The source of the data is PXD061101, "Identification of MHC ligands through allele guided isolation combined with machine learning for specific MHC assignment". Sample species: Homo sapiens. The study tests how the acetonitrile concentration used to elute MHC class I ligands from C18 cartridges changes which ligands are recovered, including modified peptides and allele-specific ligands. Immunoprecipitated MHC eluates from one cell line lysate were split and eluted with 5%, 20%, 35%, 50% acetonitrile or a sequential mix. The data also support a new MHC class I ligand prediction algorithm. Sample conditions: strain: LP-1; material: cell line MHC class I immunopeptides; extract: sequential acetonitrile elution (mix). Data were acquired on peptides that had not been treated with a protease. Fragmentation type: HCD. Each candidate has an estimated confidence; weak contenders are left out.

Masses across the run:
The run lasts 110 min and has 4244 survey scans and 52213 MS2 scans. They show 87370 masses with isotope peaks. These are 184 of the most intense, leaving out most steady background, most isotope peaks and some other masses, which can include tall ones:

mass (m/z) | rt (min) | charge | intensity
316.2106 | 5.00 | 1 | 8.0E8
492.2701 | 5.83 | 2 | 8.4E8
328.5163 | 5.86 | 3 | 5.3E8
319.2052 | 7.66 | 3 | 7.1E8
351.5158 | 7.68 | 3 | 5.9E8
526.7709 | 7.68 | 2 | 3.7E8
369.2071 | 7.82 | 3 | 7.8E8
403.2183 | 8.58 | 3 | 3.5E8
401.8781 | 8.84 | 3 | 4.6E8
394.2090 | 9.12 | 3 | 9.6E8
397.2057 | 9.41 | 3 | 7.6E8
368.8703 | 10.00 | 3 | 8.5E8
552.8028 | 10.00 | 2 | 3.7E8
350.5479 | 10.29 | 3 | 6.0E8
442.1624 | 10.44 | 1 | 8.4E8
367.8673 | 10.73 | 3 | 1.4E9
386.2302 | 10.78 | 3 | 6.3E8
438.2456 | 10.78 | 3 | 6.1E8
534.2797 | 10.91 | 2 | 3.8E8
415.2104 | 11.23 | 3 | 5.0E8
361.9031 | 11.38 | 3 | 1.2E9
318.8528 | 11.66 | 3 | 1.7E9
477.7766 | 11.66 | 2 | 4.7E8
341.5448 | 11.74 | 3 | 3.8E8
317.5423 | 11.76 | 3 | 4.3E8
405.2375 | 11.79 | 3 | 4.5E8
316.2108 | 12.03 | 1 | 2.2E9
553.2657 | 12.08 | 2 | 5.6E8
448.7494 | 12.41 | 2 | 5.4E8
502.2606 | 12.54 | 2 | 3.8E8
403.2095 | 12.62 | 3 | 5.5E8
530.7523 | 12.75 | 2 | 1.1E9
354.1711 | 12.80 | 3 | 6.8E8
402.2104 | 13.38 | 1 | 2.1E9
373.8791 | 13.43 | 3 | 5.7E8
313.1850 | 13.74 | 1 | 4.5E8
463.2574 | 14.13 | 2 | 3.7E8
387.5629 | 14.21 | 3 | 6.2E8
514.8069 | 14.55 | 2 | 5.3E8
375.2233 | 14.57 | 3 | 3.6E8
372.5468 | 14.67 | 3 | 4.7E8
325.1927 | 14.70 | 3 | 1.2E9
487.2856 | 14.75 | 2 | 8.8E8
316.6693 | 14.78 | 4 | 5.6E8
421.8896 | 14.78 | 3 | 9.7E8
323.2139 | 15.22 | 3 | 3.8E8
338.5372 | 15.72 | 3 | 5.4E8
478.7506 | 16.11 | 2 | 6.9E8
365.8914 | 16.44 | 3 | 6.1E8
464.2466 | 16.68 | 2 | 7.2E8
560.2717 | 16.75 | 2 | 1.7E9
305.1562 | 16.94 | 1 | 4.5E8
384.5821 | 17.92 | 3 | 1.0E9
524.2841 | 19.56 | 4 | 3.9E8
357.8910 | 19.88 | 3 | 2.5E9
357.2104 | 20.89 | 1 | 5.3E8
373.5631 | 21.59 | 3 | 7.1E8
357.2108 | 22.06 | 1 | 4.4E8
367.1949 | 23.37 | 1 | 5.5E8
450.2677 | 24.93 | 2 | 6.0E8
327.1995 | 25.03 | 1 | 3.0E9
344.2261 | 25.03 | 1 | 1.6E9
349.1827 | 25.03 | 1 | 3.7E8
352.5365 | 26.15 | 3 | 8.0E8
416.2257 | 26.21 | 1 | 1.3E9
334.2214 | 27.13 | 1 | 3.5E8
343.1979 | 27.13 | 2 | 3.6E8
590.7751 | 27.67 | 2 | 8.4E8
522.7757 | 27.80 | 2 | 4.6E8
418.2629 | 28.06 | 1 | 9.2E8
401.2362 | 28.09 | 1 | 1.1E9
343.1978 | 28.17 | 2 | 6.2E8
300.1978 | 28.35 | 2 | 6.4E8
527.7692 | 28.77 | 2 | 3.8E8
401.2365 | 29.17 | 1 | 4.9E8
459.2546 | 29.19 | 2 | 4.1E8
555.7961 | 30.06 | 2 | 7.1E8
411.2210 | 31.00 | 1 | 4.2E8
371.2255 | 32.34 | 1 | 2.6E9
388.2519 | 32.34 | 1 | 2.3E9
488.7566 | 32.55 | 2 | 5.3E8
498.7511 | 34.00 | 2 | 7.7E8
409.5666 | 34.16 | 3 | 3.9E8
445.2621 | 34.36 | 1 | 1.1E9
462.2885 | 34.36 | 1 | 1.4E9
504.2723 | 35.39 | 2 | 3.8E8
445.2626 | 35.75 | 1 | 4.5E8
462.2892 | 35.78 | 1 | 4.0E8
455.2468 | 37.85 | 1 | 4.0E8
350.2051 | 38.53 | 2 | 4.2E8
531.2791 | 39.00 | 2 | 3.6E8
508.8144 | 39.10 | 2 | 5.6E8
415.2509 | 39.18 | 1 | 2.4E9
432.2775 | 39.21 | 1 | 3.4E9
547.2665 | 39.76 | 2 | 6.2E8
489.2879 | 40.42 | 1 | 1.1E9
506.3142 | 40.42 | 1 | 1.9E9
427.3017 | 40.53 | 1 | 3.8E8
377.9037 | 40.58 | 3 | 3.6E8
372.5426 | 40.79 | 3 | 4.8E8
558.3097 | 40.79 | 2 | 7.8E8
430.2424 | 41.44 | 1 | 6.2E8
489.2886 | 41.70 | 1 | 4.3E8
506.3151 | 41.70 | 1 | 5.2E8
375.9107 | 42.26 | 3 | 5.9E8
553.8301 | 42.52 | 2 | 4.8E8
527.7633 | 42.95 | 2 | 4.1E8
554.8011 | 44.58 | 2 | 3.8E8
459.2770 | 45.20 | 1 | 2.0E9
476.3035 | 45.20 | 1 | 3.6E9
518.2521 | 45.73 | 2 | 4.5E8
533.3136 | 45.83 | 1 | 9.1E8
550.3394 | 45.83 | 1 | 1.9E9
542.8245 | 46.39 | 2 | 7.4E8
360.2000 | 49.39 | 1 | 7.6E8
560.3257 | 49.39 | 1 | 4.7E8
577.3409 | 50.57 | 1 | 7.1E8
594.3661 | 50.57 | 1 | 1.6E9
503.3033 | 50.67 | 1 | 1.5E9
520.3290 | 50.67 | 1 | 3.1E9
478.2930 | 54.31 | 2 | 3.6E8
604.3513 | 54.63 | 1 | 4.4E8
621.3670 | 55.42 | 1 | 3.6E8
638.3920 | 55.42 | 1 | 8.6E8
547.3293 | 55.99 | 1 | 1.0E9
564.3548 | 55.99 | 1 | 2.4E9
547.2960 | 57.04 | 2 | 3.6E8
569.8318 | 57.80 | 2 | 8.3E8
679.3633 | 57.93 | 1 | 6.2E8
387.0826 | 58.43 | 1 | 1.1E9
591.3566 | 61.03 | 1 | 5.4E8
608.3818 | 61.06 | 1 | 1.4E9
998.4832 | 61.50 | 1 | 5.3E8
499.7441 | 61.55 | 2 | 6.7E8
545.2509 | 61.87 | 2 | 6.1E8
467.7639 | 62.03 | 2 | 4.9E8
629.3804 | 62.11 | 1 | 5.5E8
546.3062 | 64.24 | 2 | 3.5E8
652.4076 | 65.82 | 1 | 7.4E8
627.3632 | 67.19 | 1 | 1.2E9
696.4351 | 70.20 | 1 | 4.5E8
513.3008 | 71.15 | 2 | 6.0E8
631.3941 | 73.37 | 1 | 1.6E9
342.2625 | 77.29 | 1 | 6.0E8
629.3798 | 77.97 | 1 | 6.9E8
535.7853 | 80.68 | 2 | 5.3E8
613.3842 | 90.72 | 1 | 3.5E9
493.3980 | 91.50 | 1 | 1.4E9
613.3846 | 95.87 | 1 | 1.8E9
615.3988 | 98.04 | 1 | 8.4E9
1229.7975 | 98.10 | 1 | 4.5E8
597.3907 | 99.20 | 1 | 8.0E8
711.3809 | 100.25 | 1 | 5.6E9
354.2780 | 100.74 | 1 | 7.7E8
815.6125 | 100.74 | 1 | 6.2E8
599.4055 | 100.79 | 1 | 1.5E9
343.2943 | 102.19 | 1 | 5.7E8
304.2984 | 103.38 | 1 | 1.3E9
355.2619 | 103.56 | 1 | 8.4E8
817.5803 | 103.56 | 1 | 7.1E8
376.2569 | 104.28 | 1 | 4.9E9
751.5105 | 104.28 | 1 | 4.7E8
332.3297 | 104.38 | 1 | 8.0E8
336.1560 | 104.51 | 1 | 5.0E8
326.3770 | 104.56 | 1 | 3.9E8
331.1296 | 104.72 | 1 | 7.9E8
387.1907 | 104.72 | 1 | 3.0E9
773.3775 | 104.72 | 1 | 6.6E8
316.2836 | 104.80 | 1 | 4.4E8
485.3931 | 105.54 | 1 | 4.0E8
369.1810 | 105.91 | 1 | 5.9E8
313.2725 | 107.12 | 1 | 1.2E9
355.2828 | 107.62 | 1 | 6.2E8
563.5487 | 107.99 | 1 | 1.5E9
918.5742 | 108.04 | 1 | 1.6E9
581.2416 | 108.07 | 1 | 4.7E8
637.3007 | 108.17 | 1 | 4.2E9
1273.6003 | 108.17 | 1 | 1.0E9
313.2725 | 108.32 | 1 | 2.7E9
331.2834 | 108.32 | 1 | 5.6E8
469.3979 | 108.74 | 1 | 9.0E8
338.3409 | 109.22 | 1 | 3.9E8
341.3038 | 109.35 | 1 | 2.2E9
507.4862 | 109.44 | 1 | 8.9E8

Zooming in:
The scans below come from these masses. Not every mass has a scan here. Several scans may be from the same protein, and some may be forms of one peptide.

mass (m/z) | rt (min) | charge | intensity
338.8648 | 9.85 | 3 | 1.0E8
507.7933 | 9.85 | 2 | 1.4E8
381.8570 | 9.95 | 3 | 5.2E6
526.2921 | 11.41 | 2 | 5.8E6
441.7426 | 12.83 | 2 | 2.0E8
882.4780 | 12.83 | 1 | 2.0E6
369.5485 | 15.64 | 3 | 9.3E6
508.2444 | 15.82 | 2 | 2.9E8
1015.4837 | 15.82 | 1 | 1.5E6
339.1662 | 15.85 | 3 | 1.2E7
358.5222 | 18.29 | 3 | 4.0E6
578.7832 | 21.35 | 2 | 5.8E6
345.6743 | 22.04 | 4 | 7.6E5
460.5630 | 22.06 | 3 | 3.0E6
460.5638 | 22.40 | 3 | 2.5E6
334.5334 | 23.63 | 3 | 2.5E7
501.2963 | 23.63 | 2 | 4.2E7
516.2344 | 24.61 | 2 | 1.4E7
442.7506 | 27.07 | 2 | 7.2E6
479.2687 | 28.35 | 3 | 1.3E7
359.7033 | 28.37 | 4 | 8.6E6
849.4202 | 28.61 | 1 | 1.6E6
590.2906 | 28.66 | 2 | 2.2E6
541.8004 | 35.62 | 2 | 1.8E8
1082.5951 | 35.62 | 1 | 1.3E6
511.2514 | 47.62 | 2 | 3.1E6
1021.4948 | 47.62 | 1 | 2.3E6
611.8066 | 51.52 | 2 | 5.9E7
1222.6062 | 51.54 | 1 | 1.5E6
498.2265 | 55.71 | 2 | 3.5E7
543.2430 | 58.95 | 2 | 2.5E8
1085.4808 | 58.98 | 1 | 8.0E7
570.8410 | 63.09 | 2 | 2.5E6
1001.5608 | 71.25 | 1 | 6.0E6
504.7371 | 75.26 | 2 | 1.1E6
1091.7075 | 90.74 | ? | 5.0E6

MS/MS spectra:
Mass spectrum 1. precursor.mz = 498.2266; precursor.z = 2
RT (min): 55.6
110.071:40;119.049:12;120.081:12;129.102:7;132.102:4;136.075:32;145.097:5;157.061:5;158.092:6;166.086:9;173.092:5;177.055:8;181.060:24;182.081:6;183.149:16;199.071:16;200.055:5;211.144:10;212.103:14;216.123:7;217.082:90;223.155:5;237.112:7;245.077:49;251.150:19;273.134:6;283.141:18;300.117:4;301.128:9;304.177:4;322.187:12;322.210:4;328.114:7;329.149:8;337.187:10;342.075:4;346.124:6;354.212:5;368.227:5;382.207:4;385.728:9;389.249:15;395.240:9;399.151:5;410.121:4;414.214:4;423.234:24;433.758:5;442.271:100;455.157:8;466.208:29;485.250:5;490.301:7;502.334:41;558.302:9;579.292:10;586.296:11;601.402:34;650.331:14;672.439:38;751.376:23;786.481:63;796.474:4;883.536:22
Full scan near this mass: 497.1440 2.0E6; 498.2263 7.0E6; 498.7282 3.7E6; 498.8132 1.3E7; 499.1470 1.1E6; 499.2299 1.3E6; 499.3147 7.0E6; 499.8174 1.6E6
Rank 1: no peptide assigned
Part of the spectrum fits: LPNAVITRI/2 at m/z 498.81, with y1 132.102, b2 211.144, y3 389.249, y4 502.334, y5 601.402, y6 672.439, y7 786.481, y8 883.536

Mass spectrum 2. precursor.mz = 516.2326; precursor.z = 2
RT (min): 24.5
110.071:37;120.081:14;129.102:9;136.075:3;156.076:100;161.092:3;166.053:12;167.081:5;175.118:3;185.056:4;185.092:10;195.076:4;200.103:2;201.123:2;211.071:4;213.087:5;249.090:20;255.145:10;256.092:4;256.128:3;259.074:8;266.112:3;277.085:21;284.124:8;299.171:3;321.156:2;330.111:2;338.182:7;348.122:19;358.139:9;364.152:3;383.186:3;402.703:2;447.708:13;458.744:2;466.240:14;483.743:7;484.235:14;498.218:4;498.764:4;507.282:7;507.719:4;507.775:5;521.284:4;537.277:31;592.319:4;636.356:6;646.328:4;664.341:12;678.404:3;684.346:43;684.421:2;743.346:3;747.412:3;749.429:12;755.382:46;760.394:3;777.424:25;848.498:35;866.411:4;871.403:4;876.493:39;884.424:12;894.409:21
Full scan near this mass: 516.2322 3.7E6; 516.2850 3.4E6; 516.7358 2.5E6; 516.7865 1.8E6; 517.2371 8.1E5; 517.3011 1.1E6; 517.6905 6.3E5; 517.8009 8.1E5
Rank 1: M(ox)EAFAQRY, probability 99%
Protein: Cytohesin-1 (CYTH1, Q15438) (or a close relative)
Peak annotations:
338.182	y2
466.240	y3
537.277	y4
684.346	y5
755.382	y6
884.424	y7
277.085	b2
348.122	b3
321.156	y2-17
866.411	y7-18
213.087	b2-64
259.074	b2-18
284.124	b3-64
330.111	b3-18
249.090	a2
484.235	p-64^2
507.719	p-17^2
120.081	immonium F
136.075	immonium Y

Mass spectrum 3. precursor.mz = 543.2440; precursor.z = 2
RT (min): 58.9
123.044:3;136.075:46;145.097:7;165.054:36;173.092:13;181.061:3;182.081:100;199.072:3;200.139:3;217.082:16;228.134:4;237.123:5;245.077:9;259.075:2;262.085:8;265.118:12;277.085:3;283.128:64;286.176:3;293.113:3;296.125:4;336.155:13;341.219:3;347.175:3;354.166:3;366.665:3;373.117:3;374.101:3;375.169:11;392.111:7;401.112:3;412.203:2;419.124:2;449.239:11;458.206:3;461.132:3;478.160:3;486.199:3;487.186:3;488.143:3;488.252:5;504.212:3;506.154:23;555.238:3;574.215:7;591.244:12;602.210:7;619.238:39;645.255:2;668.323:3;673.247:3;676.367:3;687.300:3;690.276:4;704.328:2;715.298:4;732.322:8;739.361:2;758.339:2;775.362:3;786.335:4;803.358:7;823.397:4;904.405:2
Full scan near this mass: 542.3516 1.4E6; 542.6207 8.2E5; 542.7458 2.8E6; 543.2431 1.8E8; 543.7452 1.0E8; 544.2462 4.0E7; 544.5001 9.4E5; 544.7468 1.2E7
Rank 1: DEM(ox)NILATY, probability 99%
Protein: Protein phosphatase inhibitor 2 (PPP1R2, P41236) (or a close relative)
Peak annotations:
182.081	y1
283.128	y2
354.166	y3
245.077	b2
392.111	b3
506.154	b4
619.238	b5
732.322	b6
803.358	b7
904.405	b8
265.118	y2-18
336.155	y3-18
449.239	y4-18
676.367	y6-18
823.397	y7-18
374.101	b3-18
488.143	b4-18
555.238	b5-64
602.210	b5-17
668.323	b6-64
715.298	b6-17
739.361	b7-64
786.335	b7-17
217.082	a2
478.160	a4
591.244	a5
704.328	a6
775.362	a7
145.097	int AT-28
173.092	int AT
200.139	int NI-28
228.134	int NI
259.075	int EM(ox)-18
262.085	int M(ox)N
277.085	int EM(ox)
286.176	int LAT
341.219	int NIL
375.169	int M(ox)NI
488.252	int M(ox)NIL
504.212	int EM(ox)NI
136.075	immonium Y

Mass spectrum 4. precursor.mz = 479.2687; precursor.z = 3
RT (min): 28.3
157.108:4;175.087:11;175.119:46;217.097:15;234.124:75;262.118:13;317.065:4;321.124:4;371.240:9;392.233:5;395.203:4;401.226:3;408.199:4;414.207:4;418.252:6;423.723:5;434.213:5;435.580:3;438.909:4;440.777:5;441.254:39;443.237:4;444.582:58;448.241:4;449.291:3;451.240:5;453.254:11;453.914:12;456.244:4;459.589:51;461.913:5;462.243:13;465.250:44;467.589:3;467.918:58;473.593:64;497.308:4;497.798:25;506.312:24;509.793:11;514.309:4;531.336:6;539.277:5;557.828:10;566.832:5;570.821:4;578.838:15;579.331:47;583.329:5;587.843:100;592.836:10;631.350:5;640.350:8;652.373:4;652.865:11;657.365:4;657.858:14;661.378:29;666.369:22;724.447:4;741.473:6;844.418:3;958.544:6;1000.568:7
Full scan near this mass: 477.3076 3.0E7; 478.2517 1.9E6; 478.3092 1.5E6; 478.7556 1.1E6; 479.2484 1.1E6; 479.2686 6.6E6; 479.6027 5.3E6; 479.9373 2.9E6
Rank 1: NFYNRPILSRR, probability 99%
Protein: DNA dC->dU-editing enzyme APOBEC-3F (APOBEC3F, Q8IUX4) (or a close relative)
Peak annotations:
175.119	y1
418.252	y3
531.336	y4
741.473	y6
371.240	y6^2
449.291	y7^2
506.312	y8^2
587.843	y9^2
392.233	y9^3
661.378	y10^2
441.254	y10^3
262.118	b2
157.108	y1-18
401.226	y3-17
514.309	y4-17
724.447	y6-17
440.777	y7-17^2
497.308	y8-18^2
497.798	y8-17^2
578.838	y9-18^2
579.331	y9-17^2
652.373	y10-18^2
652.865	y10-17^2
234.124	a2
473.593	p-17^3
434.213	int YNR

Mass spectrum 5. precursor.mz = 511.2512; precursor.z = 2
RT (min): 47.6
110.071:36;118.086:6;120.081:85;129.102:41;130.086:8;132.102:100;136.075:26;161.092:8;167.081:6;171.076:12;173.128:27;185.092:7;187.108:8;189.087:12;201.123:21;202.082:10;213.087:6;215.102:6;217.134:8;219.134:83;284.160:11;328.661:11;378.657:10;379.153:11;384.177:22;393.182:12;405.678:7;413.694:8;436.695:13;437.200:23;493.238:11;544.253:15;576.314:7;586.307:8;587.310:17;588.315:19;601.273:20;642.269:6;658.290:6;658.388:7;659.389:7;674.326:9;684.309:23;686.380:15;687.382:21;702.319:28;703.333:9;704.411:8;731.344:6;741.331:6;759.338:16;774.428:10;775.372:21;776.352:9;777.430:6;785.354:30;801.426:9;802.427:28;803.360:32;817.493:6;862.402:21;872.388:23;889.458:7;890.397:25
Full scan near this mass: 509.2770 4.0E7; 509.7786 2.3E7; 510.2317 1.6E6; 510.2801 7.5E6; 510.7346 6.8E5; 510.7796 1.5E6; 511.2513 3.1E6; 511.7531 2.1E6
Rank 1: (pyro)-QRFEGTTSL, probability 99%
Protein: Vacuolar protein sorting-associated protein 26B (VPS26B, Q4G0F5)
Peak annotations:
132.102	y1
219.134	y2
544.253	b4
601.273	b5
702.319	b6
803.360	b7
890.397	b8
201.123	y2-18
684.309	b6-18
785.354	b7-18
393.182	b7-18^2
872.388	b8-18
436.695	b8-18^2
674.326	a6
775.372	a7
862.402	a8
161.092	int TS-28
171.076	int TS-18
189.087	int TS
120.081	immonium F

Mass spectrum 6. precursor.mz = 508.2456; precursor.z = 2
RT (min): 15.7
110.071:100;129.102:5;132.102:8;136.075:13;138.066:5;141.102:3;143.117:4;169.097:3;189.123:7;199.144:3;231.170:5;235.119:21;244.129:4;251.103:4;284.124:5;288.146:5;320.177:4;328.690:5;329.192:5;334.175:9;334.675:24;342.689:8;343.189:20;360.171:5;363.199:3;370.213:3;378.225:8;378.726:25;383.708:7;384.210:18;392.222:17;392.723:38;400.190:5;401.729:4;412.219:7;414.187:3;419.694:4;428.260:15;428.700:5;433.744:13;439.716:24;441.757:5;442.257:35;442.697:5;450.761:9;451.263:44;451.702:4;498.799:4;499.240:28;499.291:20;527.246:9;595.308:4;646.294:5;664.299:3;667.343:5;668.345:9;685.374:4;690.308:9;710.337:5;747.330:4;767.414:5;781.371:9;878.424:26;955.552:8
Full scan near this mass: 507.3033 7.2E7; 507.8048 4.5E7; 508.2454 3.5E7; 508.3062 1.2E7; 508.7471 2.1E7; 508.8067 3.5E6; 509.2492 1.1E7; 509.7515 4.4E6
Rank 1: HPADKDYGL, probability 99%
Protein: Protein phosphatase inhibitor 2 (PPP1R2, P41236)
Peak annotations:
132.102	y1
189.123	y2
595.308	y5
710.337	y6
781.371	y7
878.424	y8
439.716	y8^2
235.119	b2
664.299	b6
414.187	b7^2
442.697	b8^2
334.175	y3-18
288.146	b3-18
646.294	b6-18
499.240	p-18^2
284.124	int PAD
412.219	int PADK
527.246	int PADKD
690.308	int PADKDY
110.071	immonium H
136.075	immonium Y

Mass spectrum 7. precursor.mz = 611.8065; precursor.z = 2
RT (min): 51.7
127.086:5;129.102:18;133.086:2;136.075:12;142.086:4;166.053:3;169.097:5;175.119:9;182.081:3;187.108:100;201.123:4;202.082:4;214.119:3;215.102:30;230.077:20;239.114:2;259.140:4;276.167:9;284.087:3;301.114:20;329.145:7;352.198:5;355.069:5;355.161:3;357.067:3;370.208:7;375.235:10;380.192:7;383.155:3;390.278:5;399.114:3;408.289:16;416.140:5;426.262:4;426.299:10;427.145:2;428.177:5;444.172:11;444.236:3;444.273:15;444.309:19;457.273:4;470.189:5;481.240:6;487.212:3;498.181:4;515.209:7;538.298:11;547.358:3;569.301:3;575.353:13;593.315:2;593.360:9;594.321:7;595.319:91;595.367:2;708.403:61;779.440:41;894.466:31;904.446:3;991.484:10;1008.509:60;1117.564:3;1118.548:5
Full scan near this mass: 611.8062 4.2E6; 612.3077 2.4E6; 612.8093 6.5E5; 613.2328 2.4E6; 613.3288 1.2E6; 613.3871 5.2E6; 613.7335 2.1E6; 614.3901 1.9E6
Rank 1: DVNDALGYVTR, probability 99%
Protein: Collagen alpha-1(VI) chain (COL6A1, P12109)
Peak annotations:
175.119	y1
276.167	y2
375.235	y3
538.298	y4
595.319	y5
708.403	y6
779.440	y7
894.466	y8
1008.509	y9
215.102	b2
329.145	b3
444.172	b4
515.209	b5
259.140	y2-17
991.484	y9-17
427.145	b4-17
498.181	b5-17
187.108	a2
487.212	a5
201.123	int VT
202.082	int ND-28
214.119	int VN
230.077	int ND
301.114	int NDA
136.075	immonium Y

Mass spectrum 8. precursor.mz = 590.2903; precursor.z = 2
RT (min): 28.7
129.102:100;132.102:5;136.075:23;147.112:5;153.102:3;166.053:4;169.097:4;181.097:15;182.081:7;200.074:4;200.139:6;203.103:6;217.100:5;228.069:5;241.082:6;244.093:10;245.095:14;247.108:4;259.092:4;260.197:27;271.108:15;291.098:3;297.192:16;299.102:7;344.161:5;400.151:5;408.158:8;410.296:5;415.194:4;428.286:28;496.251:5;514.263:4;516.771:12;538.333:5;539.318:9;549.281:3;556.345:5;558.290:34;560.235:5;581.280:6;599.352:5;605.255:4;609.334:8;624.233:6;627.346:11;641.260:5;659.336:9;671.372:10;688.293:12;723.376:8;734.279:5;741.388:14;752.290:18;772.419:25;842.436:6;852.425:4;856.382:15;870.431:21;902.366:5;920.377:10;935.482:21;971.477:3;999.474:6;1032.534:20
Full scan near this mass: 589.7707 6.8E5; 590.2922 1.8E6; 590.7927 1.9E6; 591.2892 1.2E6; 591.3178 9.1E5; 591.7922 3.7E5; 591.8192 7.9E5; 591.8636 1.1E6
Rank 1: M(ox)PYTDQPAKL, probability 99%
Protein: Integrin alpha-8 (ITGA8, P53708)
Peak annotations:
132.102	y1
260.197	y2
428.286	y4
556.345	y5
671.372	y6
772.419	y7
935.482	y8
1032.534	y9
516.771	y9^2
245.095	b2
408.158	b3
624.233	b5
752.290	b6
920.377	b8
539.318	y5-17
181.097	b2-64
344.161	b3-64
560.235	b5-64
688.293	b6-64
734.279	b6-18
856.382	b8-64
902.366	b8-18
217.100	a2
558.290	p-64^2
581.280	p-18^2
297.192	int PAK
605.255	int PYTDQ
136.075	immonium Y

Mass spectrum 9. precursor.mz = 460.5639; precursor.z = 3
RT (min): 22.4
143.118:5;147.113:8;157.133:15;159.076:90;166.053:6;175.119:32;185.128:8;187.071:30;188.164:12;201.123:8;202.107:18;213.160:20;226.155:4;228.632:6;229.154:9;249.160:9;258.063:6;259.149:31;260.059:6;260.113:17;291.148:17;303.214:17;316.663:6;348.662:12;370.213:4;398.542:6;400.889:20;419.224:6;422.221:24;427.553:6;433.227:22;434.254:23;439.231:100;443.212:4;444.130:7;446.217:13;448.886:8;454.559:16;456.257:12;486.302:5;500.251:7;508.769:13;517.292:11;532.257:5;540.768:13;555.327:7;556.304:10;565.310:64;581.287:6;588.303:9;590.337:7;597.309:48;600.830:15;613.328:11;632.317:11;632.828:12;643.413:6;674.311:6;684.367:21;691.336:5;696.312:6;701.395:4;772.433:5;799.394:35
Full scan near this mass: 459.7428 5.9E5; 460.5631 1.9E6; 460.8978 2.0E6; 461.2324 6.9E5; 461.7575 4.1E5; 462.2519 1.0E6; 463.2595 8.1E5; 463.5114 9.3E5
Rank 1: DALRVEDM(ox)MKR, probability 90%; or DALRVEDMM(ox)KR, probability 10%
Protein: Superkiller complex protein 2 (SKIC2, Q15477)
Peak annotations (best match):
175.119	y1
303.214	y2
434.254	y3
581.287	y4
291.148	y4^2
696.312	y5
348.662	y5^2
540.768	y8^2
597.309	y9^2
398.542	y9^3
632.828	y10^2
422.221	y10^3
187.071	b2
456.257	b4
228.632	b4^2
555.327	b5
684.367	b6
799.394	b7
517.292	y4-64
259.149	y4-64^2
632.317	y5-64
316.663	y5-64^2
508.769	y8-64^2
532.257	y8-17^2
565.310	y9-64^2
588.303	y9-18^2
600.830	y10-64^2
439.231	b4-17
159.076	a2
454.559	p-18^3
157.133	int AL-28
185.128	int AL

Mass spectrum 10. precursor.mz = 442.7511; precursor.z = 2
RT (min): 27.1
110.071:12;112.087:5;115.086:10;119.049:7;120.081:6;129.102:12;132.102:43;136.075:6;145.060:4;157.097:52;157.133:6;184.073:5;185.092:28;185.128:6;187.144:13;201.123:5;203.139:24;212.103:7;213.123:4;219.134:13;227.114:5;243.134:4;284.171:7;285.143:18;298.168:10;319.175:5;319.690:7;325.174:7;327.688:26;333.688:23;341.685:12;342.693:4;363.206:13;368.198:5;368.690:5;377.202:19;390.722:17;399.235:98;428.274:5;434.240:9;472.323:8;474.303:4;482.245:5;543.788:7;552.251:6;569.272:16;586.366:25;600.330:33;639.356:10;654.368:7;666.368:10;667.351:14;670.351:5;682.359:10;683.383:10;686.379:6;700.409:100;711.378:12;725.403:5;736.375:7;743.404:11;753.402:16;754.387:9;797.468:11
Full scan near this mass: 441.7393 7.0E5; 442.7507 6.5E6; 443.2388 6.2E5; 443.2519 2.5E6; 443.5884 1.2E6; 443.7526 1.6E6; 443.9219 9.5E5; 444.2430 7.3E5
Rank 1: SPNNRIAL, probability 99%
Protein: Collagen alpha-1(VI) chain (COL6A1, P12109)
Peak annotations:
132.102	y1
203.139	y2
472.323	y4
586.366	y5
700.409	y6
797.468	y7
399.235	y7^2
185.092	b2
569.272	b5
285.143	b5^2
682.359	b6
341.685	b6^2
753.402	b7
377.202	b7^2
185.128	y2-18
683.383	y6-17
390.722	y7-17^2
552.251	b5-17
736.375	b7-17
368.198	b7-18^2
368.690	b7-17^2
157.097	a2
654.368	a6
725.403	a7
434.240	p-17^2
212.103	int PN
482.245	int PNNR
666.368	int PNNRIA
112.087	immonium R-17

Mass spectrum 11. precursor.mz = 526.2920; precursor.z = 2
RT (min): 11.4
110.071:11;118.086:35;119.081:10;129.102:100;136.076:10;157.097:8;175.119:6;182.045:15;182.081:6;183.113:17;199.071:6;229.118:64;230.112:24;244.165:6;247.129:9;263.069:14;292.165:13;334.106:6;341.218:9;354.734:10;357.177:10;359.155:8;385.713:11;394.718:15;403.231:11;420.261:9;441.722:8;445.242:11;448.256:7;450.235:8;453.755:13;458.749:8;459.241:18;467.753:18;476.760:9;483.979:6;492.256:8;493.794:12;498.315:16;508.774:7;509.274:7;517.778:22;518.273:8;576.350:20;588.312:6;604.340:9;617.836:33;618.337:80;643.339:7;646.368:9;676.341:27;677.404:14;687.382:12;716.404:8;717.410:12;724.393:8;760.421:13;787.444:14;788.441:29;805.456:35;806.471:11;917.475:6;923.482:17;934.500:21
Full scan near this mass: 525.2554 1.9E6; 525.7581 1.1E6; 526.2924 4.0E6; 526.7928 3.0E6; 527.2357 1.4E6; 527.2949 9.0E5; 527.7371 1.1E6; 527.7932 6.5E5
Rank 1: KYKGVTQEV, probability 99%
Protein: Phospholipid-transporting ATPase IG (ATP11C, Q8NB49)
Peak annotations:
118.086	y1
247.129	y2
760.421	y7
923.482	y8
292.165	b2
420.261	b3
576.350	b5
677.404	b6
805.456	b7
403.231	b7^2
934.500	b8
467.753	b8^2
229.118	y2-18
357.177	y3-18
787.444	b7-18
394.718	b7-17^2
917.475	b8-17
458.749	b8-18^2
459.241	b8-17^2
517.778	p-17^2
129.102	int GV-28
157.097	int GV
230.112	int TQ
359.155	int TQE
448.256	int YKGV
136.076	immonium Y

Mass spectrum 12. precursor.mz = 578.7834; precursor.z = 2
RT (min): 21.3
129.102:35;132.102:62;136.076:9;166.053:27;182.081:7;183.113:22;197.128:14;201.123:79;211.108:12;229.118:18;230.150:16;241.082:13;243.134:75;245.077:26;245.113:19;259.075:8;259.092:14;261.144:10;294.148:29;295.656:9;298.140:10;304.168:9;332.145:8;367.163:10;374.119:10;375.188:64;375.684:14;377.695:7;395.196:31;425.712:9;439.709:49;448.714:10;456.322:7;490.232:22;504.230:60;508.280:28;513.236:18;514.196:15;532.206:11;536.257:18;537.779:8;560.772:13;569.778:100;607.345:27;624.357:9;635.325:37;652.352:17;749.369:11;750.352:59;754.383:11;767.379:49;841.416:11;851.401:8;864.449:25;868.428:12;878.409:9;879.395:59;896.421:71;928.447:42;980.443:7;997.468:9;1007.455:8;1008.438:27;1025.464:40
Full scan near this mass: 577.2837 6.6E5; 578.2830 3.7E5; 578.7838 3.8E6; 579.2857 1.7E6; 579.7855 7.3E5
Rank 1: QPRGNVDEEL, probability 90%
Protein: Protein phosphatase inhibitor 2 (PPP1R2, P41236)
Peak annotations:
132.102	y1
261.144	y2
652.352	b6
767.379	b7
896.421	b8
448.714	b8^2
1025.464	b9
513.236	b9^2
243.134	y2-18
536.257	b5-17
635.325	b6-17
749.369	b7-18
750.352	b7-17
375.188	b7-18^2
375.684	b7-17^2
878.409	b8-18
879.395	b8-17
439.709	b8-18^2
1007.455	b9-18
1008.438	b9-17
504.230	b9-18^2
624.357	a6
868.428	a8
997.468	a9
569.778	p-18^2
241.082	int EE-18
245.077	int DE
259.092	int EE
374.119	int DEE

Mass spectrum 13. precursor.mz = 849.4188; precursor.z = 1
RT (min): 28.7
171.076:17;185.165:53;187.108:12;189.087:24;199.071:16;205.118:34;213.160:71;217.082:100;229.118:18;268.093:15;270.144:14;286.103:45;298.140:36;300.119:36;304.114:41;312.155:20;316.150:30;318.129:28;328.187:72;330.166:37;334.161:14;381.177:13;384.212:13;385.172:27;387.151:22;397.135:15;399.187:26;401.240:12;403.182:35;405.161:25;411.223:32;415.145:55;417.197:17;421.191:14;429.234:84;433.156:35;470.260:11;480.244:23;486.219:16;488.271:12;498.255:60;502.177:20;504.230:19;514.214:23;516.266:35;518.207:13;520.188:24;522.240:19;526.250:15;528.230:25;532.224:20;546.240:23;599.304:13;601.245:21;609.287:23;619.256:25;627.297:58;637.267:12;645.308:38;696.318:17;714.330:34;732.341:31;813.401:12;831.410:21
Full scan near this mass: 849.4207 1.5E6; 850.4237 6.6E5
Rank 1: VLDTSESV, probability 99%
Protein: Collagen alpha-1(VI) chain (COL6A1, P12109) (or a close relative)
Peak annotations:
205.118	y2
334.161	y3
421.191	y4
522.240	y5
637.267	y6
213.160	b2
328.187	b3
429.234	b4
516.266	b5
645.308	b6
732.341	b7
187.108	y2-18
316.150	y3-18
403.182	y4-18
504.230	y5-18
619.256	y6-18
411.223	b4-18
498.255	b5-18
627.297	b6-18
714.330	b7-18
185.165	a2
401.240	a4
488.271	a5
831.410	p-18
171.076	int TS-18
189.087	int TS
199.071	int DT-18
217.082	int DT
229.118	int LD
286.103	int DTS-18
300.119	int TSE-18
304.114	int DTS
312.155	int LDT-18
318.129	int TSE
330.166	int LDT
405.161	int TSES
417.197	int LDTS
433.156	int DTSE

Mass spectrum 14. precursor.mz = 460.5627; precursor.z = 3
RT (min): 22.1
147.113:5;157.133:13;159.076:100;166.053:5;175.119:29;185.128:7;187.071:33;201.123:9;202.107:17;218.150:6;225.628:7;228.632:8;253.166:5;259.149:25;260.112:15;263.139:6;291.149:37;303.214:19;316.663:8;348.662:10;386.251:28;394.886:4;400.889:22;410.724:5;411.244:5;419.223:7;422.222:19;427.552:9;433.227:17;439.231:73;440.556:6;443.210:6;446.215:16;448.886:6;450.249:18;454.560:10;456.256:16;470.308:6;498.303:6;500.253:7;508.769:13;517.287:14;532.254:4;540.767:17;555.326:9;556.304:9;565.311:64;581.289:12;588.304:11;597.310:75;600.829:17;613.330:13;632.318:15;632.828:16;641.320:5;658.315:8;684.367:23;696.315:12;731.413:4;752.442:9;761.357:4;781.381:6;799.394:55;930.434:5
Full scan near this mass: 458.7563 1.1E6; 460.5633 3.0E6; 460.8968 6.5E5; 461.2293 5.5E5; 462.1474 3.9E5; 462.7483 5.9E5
The same precursor as scan 9 and at about the same time. A modification may sit on another residue here, which would move the fragments between the two sites. Recurring here: that scan's y4, y4^2, y5, y5^2, y8^2, y9^2, y10^2 and y10^3.
Rank 1: DALRVEDMM(ox)KR, probability 98%
Protein: Superkiller complex protein 2 (SKIC2, Q15477)
Peak annotations:
175.119	y1
303.214	y2
450.249	y3
225.628	y3^2
581.289	y4
291.149	y4^2
696.315	y5
348.662	y5^2
540.767	y8^2
597.310	y9^2
632.828	y10^2
422.222	y10^3
187.071	b2
456.256	b4
228.632	b4^2
555.326	b5
684.367	b6
799.394	b7
930.434	b8
386.251	y3-64
433.227	y3-17
517.287	y4-64
259.149	y4-64^2
632.318	y5-64
316.663	y5-64^2
761.357	y6-64
508.769	y8-64^2
532.254	y8-17^2
565.311	y9-64^2
588.304	y9-18^2
600.829	y10-64^2
439.231	b4-17
781.381	b7-18
159.076	a2
454.560	p-18^3
157.133	int AL-28
185.128	int AL
498.303	int LRVE

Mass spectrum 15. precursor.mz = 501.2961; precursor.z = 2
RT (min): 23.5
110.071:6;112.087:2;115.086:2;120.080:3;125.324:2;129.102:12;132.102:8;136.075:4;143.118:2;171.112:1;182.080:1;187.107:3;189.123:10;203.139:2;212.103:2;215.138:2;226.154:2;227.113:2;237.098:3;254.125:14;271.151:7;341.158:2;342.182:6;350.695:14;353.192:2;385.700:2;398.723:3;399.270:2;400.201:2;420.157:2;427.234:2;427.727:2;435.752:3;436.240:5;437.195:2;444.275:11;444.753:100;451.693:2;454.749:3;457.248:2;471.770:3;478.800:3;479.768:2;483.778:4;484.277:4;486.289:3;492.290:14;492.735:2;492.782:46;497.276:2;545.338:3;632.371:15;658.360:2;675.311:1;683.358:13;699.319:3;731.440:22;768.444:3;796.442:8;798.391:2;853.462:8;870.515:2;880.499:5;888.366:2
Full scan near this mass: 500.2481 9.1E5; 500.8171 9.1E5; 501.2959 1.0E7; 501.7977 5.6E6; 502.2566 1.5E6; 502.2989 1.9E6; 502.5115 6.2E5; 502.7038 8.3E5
Rank 1: NRVSSRLGL, probability 99%
Protein: Origin recognition complex subunit 1 (ORC1, Q13415)
Peak annotations:
132.102	y1
189.123	y2
545.338	y5
632.371	y6
731.440	y7
444.275	y8^2
271.151	b2
457.248	b4
350.695	b6^2
435.752	b8^2
171.112	y2-18
870.515	y8-17
254.125	b2-17
353.192	b3-17
683.358	b6-17
342.182	b6-17^2
796.442	b7-17
398.723	b7-17^2
853.462	b8-17
427.234	b8-17^2
492.290	p-18^2
492.782	p-17^2
187.107	int VS
112.087	immonium R-17

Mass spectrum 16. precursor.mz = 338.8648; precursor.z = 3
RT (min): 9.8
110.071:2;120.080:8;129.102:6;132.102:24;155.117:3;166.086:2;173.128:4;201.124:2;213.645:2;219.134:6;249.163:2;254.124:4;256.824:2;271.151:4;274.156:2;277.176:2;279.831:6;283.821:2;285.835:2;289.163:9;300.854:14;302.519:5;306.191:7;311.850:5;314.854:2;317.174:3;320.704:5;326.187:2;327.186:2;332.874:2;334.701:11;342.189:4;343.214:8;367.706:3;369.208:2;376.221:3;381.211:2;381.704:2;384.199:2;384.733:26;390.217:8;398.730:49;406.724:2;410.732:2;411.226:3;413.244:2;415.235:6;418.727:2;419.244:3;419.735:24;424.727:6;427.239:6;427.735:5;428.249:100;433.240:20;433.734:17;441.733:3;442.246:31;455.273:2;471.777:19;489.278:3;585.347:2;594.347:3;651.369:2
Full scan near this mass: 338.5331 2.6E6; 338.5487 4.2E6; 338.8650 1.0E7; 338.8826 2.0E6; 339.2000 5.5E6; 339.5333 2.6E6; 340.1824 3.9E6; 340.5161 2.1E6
Rank 1: NRALRGQSL, probability 99%
Protein: Histone-lysine N-methyltransferase, H3 lysine-79 specific (DOT1L, Q8TEK3)
Peak annotations:
132.102	y1
219.134	y2
271.151	b2
342.189	b3
455.273	b4
306.191	b5^2
334.701	b6^2
398.730	b7^2
442.246	b8^2
201.124	y2-18
254.124	b2-17
594.347	b5-17
651.369	b6-17
326.187	b6-17^2
390.217	b7-17^2
433.240	b8-18^2
433.734	b8-17^2

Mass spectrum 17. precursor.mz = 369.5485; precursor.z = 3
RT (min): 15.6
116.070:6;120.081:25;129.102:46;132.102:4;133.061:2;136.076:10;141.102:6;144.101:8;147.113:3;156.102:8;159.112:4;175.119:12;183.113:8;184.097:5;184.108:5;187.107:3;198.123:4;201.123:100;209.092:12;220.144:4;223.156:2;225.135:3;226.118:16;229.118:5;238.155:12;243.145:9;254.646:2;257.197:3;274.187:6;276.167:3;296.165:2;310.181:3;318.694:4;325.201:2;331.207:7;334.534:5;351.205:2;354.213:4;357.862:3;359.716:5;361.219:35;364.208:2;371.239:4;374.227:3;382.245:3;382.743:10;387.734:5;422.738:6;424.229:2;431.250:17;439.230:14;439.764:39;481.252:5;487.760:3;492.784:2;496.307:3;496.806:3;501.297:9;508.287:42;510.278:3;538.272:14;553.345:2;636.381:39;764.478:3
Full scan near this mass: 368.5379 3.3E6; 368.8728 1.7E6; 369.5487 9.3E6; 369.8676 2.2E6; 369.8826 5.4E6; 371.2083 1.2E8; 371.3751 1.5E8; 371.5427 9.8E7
Rank 1: DINKKFSVR, probability 99%
Protein: Vacuolar protein sorting-associated protein 26B (VPS26B, Q4G0F5)
Peak annotations:
175.119	y1
274.187	y2
361.219	y3
508.287	y4
254.646	y4^2
636.381	y5
318.694	y5^2
764.478	y6
382.743	y6^2
439.764	y7^2
496.307	y8^2
331.207	y8^3
229.118	b2
310.181	y5-17^2
374.227	y6-17^2
431.250	y7-17^2
201.123	a2
159.112	int SV-28
187.107	int SV
243.145	int NK
257.197	int KK
371.239	int NKK
120.081	immonium F
496.806	y8^2 13C

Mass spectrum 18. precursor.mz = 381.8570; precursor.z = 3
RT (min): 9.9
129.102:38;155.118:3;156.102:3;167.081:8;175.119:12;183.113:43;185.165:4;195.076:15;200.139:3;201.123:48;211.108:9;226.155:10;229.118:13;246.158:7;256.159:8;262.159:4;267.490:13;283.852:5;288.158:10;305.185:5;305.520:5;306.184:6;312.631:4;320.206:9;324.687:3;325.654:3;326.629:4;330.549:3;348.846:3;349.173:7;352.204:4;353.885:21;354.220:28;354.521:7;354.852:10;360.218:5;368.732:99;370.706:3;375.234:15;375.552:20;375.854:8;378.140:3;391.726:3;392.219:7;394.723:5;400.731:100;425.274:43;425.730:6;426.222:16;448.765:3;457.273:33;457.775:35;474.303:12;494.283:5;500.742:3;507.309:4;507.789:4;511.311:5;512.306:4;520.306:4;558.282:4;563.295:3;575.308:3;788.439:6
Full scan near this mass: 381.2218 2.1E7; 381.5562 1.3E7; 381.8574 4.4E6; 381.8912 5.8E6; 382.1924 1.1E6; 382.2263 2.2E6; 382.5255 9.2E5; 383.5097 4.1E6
Rank 1: QM(ox)QEHVSLR, probability 90%
Protein: Collagen alpha-1(VI) chain (COL6A1, P12109)
Peak annotations:
175.119	y1
375.234	y3
474.303	y4
306.184	y5^2
370.706	y6^2
457.273	y4-17
425.730	y7-18^2
426.222	y7-17^2
326.629	b5-18^2
375.854	p-18^3

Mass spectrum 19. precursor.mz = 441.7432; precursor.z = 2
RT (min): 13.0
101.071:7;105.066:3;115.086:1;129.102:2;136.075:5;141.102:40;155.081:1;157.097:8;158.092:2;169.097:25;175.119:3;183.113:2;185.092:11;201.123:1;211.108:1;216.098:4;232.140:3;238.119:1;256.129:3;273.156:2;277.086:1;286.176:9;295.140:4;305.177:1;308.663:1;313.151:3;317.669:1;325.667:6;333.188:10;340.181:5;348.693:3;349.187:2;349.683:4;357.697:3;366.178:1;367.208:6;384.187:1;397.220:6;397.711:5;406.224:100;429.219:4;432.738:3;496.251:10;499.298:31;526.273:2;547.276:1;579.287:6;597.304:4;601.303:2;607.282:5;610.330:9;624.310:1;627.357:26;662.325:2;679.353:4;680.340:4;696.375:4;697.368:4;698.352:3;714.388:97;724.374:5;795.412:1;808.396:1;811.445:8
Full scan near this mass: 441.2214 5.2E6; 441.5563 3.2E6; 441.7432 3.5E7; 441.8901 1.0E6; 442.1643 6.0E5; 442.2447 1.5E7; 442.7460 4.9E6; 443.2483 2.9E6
Rank 1: APSQGRPGL, probability 99%
Protein: Collagen alpha-1(VI) chain (COL6A1, P12109)
Peak annotations:
286.176	y3
499.298	y5
627.357	y6
714.388	y7
357.697	y7^2
811.445	y8
406.224	y8^2
169.097	b2
256.129	b3
384.187	b4
597.304	b6
610.330	y6-17
696.375	y7-18
697.368	y7-17
348.693	y7-18^2
349.187	y7-17^2
397.220	y8-18^2
397.711	y8-17^2
238.119	b3-18
366.178	b4-18
141.102	a2
432.738	p-18^2
155.081	int PG
157.097	int PS-28
185.092	int PS
216.098	int SQ
295.140	int PSQ-18
313.151	int PSQ
429.219	int SQGR
526.273	int PSQGR
101.071	immonium Q

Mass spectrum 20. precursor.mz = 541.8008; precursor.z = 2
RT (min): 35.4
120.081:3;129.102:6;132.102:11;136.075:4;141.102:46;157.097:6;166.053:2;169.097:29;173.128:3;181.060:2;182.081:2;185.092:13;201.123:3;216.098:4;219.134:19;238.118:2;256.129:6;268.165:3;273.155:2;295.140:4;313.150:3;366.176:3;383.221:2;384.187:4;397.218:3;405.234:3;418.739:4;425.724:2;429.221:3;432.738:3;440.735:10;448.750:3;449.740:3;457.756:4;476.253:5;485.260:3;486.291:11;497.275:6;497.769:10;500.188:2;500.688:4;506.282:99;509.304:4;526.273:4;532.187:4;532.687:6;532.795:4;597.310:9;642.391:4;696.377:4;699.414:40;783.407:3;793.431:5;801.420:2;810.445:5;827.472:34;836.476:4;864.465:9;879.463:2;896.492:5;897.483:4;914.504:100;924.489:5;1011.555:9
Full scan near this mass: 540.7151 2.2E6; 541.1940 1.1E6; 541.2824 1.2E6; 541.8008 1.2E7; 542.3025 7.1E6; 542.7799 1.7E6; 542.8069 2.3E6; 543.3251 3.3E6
Relative to scan 19, the neutral mass is about 200.12 Da heavier. Shared peaks include scan 19's b2, b3, b4 and b6. Moved by the same mass, divided by the ion's charge: that scan's y3 to 486.291 (y5 here), y5 to 699.414 (y7 here), y6 to 827.472 (y8 here), y7 to 914.504 (y9 here), y7^2 to 457.756 (y9^2 here).
Rank 1: APSQGRPGLSL, probability 99%
Protein: Collagen alpha-1(VI) chain (COL6A1, P12109)
Peak annotations:
132.102	y1
219.134	y2
486.291	y5
642.391	y6
699.414	y7
827.472	y8
914.504	y9
457.756	y9^2
1011.555	y10
506.282	y10^2
169.097	b2
256.129	b3
384.187	b4
597.310	b6
864.465	b9
432.738	b9^2
476.253	b10^2
201.123	y2-18
810.445	y8-17
405.234	y8-18^2
896.492	y9-18
897.483	y9-17
448.750	y9-18^2
497.275	y10-18^2
497.769	y10-17^2
238.118	b3-18
366.176	b4-18
141.102	a2
836.476	a9
532.795	p-18^2
157.097	int PS-28
185.092	int PS
216.098	int SQ
268.165	int PGL
295.140	int PSQ-18
313.150	int PSQ
429.221	int SQGR
526.273	int PSQGR

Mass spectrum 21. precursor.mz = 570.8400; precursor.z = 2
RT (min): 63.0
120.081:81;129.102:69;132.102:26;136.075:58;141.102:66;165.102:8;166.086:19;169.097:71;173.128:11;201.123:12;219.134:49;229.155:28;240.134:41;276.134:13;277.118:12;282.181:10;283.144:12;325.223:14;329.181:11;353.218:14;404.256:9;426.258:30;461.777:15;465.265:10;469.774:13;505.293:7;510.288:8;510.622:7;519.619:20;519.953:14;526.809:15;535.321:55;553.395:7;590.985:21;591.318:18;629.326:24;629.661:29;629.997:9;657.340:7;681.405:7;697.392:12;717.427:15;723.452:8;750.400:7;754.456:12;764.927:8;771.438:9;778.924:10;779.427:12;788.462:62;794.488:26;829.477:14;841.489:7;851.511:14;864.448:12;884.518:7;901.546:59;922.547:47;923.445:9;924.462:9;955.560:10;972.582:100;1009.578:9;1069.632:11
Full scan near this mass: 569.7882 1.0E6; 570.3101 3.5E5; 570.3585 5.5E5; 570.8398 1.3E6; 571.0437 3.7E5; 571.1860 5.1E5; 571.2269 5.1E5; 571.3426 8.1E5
Rank 1: APALARTLQSL, probability 99%
Protein: Tonsoku-like protein (TONSL, Q96HA7)
Peak annotations:
132.102	y1
219.134	y2
717.427	y6
788.462	y7
901.546	y8
972.582	y9
1069.632	y10
535.321	y10^2
169.097	b2
240.134	b3
353.218	b4
681.405	b7
794.488	b8
922.547	b9
461.777	b9^2
1009.578	b10
505.293	b10^2
201.123	y2-18
329.181	y3-18
771.438	y7-17
884.518	y8-17
955.560	y9-17
526.809	y10-17^2
141.102	a2
325.223	a4
282.181	int PAL

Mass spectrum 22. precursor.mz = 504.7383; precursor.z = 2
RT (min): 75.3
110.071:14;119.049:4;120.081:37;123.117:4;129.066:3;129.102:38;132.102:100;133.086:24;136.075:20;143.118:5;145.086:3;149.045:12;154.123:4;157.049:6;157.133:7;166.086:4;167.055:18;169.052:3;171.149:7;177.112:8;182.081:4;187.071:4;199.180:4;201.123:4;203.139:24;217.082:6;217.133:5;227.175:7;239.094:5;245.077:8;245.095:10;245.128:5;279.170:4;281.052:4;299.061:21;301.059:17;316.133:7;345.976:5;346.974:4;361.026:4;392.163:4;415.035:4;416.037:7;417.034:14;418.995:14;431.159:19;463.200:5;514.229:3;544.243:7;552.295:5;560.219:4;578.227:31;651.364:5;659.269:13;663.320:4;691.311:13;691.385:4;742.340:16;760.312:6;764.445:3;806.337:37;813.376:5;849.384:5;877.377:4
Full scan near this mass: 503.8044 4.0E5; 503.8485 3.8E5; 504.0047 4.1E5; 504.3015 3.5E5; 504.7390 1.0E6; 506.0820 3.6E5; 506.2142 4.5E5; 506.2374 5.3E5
Rank 1: FPM(ox)ADLDAL, probability 99%
Protein: TOM1-like protein 2 (TOM1L2, Q6ZVM7)
Peak annotations:
132.102	y1
203.139	y2
245.128	b2
392.163	b3
463.200	b4
578.227	b5
691.311	b6
806.337	b7
877.377	b8
514.229	b5-64
560.219	b5-18
742.340	b7-64
813.376	b8-64
217.133	a2
663.320	a6
849.384	a8
316.133	int PM(ox)A
431.159	int PM(ox)AD
544.243	int PM(ox)ADL
659.269	int PM(ox)ADLD
120.081	immonium F

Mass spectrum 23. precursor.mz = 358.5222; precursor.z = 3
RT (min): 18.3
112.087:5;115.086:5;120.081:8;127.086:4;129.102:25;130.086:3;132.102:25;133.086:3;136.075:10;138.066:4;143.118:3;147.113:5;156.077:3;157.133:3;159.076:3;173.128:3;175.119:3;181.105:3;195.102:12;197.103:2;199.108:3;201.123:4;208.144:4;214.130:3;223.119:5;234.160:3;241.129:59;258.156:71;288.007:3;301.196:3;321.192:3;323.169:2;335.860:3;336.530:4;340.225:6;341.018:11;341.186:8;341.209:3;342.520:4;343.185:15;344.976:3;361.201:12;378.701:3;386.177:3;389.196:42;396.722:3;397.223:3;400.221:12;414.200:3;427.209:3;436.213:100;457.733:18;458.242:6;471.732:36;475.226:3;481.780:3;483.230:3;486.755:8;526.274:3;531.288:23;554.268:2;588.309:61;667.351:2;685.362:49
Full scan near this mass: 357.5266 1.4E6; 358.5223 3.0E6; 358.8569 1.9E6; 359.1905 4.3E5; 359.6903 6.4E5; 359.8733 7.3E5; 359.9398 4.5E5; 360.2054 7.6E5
Rank 1: TRMPGGRDAL, probability 99%
Protein: Collagen alpha-1(VI) chain (COL6A1, P12109)
Peak annotations:
132.102	y1
531.288	y5
588.309	y6
685.362	y7
343.185	y7^2
486.755	y9^2
258.156	b2
389.196	b3
195.102	b3^2
378.701	b7^2
436.213	b8^2
471.732	b9^2
667.351	y7-18
241.129	b2-17
427.209	b8-18^2
361.201	a3
214.130	int GR
386.177	int GGRD
483.230	int PGGRD
554.268	int PGGRDA
112.087	immonium R-17

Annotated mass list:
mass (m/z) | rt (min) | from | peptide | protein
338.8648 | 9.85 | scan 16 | NRALRGQSL | DOT1L
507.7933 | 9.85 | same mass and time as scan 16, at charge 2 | NRALRGQSL | DOT1L
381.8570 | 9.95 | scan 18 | QM(ox)QEHVSLR | COL6A1
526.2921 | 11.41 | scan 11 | KYKGVTQEV | ATP11C
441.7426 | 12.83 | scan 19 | APSQGRPGL | COL6A1
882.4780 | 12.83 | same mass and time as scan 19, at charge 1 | APSQGRPGL | COL6A1
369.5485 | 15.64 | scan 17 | DINKKFSVR | VPS26B
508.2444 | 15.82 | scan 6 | HPADKDYGL | PPP1R2
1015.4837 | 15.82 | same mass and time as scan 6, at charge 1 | HPADKDYGL | PPP1R2
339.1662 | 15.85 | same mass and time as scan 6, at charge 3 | HPADKDYGL | PPP1R2
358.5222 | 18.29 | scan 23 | TRMPGGRDAL | COL6A1
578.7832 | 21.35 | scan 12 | QPRGNVDEEL | PPP1R2
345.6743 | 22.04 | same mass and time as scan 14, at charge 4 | DALRVEDMM(ox)KR | SKIC2
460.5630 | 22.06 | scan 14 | DALRVEDMM(ox)KR | SKIC2
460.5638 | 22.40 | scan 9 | DALRVEDM(ox)MKR (site uncertain) | SKIC2
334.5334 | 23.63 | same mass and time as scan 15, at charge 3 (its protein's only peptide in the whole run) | NRVSSRLGL | ORC1 (rests on one peptide)
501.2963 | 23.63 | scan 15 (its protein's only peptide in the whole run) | NRVSSRLGL | ORC1 (rests on one peptide)
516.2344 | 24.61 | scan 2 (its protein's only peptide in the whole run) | M(ox)EAFAQRY | CYTH1 (or a close relative) (rests on one peptide)
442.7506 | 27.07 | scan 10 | SPNNRIAL | COL6A1
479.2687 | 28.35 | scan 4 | NFYNRPILSRR | APOBEC3F (or a close relative)
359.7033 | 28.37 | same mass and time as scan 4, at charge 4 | NFYNRPILSRR | APOBEC3F (or a close relative)
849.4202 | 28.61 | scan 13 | VLDTSESV | COL6A1 (or a close relative)
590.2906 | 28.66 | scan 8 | M(ox)PYTDQPAKL | ITGA8
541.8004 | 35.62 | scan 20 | APSQGRPGLSL | COL6A1
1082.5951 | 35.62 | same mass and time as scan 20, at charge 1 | APSQGRPGLSL | COL6A1
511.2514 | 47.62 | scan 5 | (pyro)-QRFEGTTSL | VPS26B
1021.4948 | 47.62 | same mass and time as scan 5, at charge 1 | (pyro)-QRFEGTTSL | VPS26B
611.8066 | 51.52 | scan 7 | DVNDALGYVTR | COL6A1
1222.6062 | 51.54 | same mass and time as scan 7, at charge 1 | DVNDALGYVTR | COL6A1
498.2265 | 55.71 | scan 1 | unknown | -
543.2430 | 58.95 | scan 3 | DEM(ox)NILATY | PPP1R2 (or a close relative)
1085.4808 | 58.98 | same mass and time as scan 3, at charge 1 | DEM(ox)NILATY | PPP1R2 (or a close relative)
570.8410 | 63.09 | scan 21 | APALARTLQSL | TONSL
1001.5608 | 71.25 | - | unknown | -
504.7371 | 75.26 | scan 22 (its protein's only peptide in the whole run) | FPM(ox)ADLDAL | TOM1L2 (rests on one peptide)
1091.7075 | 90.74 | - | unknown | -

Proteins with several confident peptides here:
- Scans 3, 6 and 12: 3 peptides of Protein phosphatase inhibitor 2 (PPP1R2, P41236). These scans cover residues 31-40 and 48-65 of its 205 residues. 1 of the peptides could also come from a close relative.
- Scans 5 and 17: 2 peptides of Vacuolar protein sorting-associated protein 26B (VPS26B, Q4G0F5). These scans cover residues 261-269 and 312-320 of its 336 residues.
- Scans 7, 10, 13, 18, 19, 20 and 23: 7 peptides of Collagen alpha-1(VI) chain (COL6A1, P12109). These scans cover residues 41-48, 104-113, 669-677, 718-725, 778-788 and 915-925 of its 1028 residues. 1 of the peptides could also come from a close relative.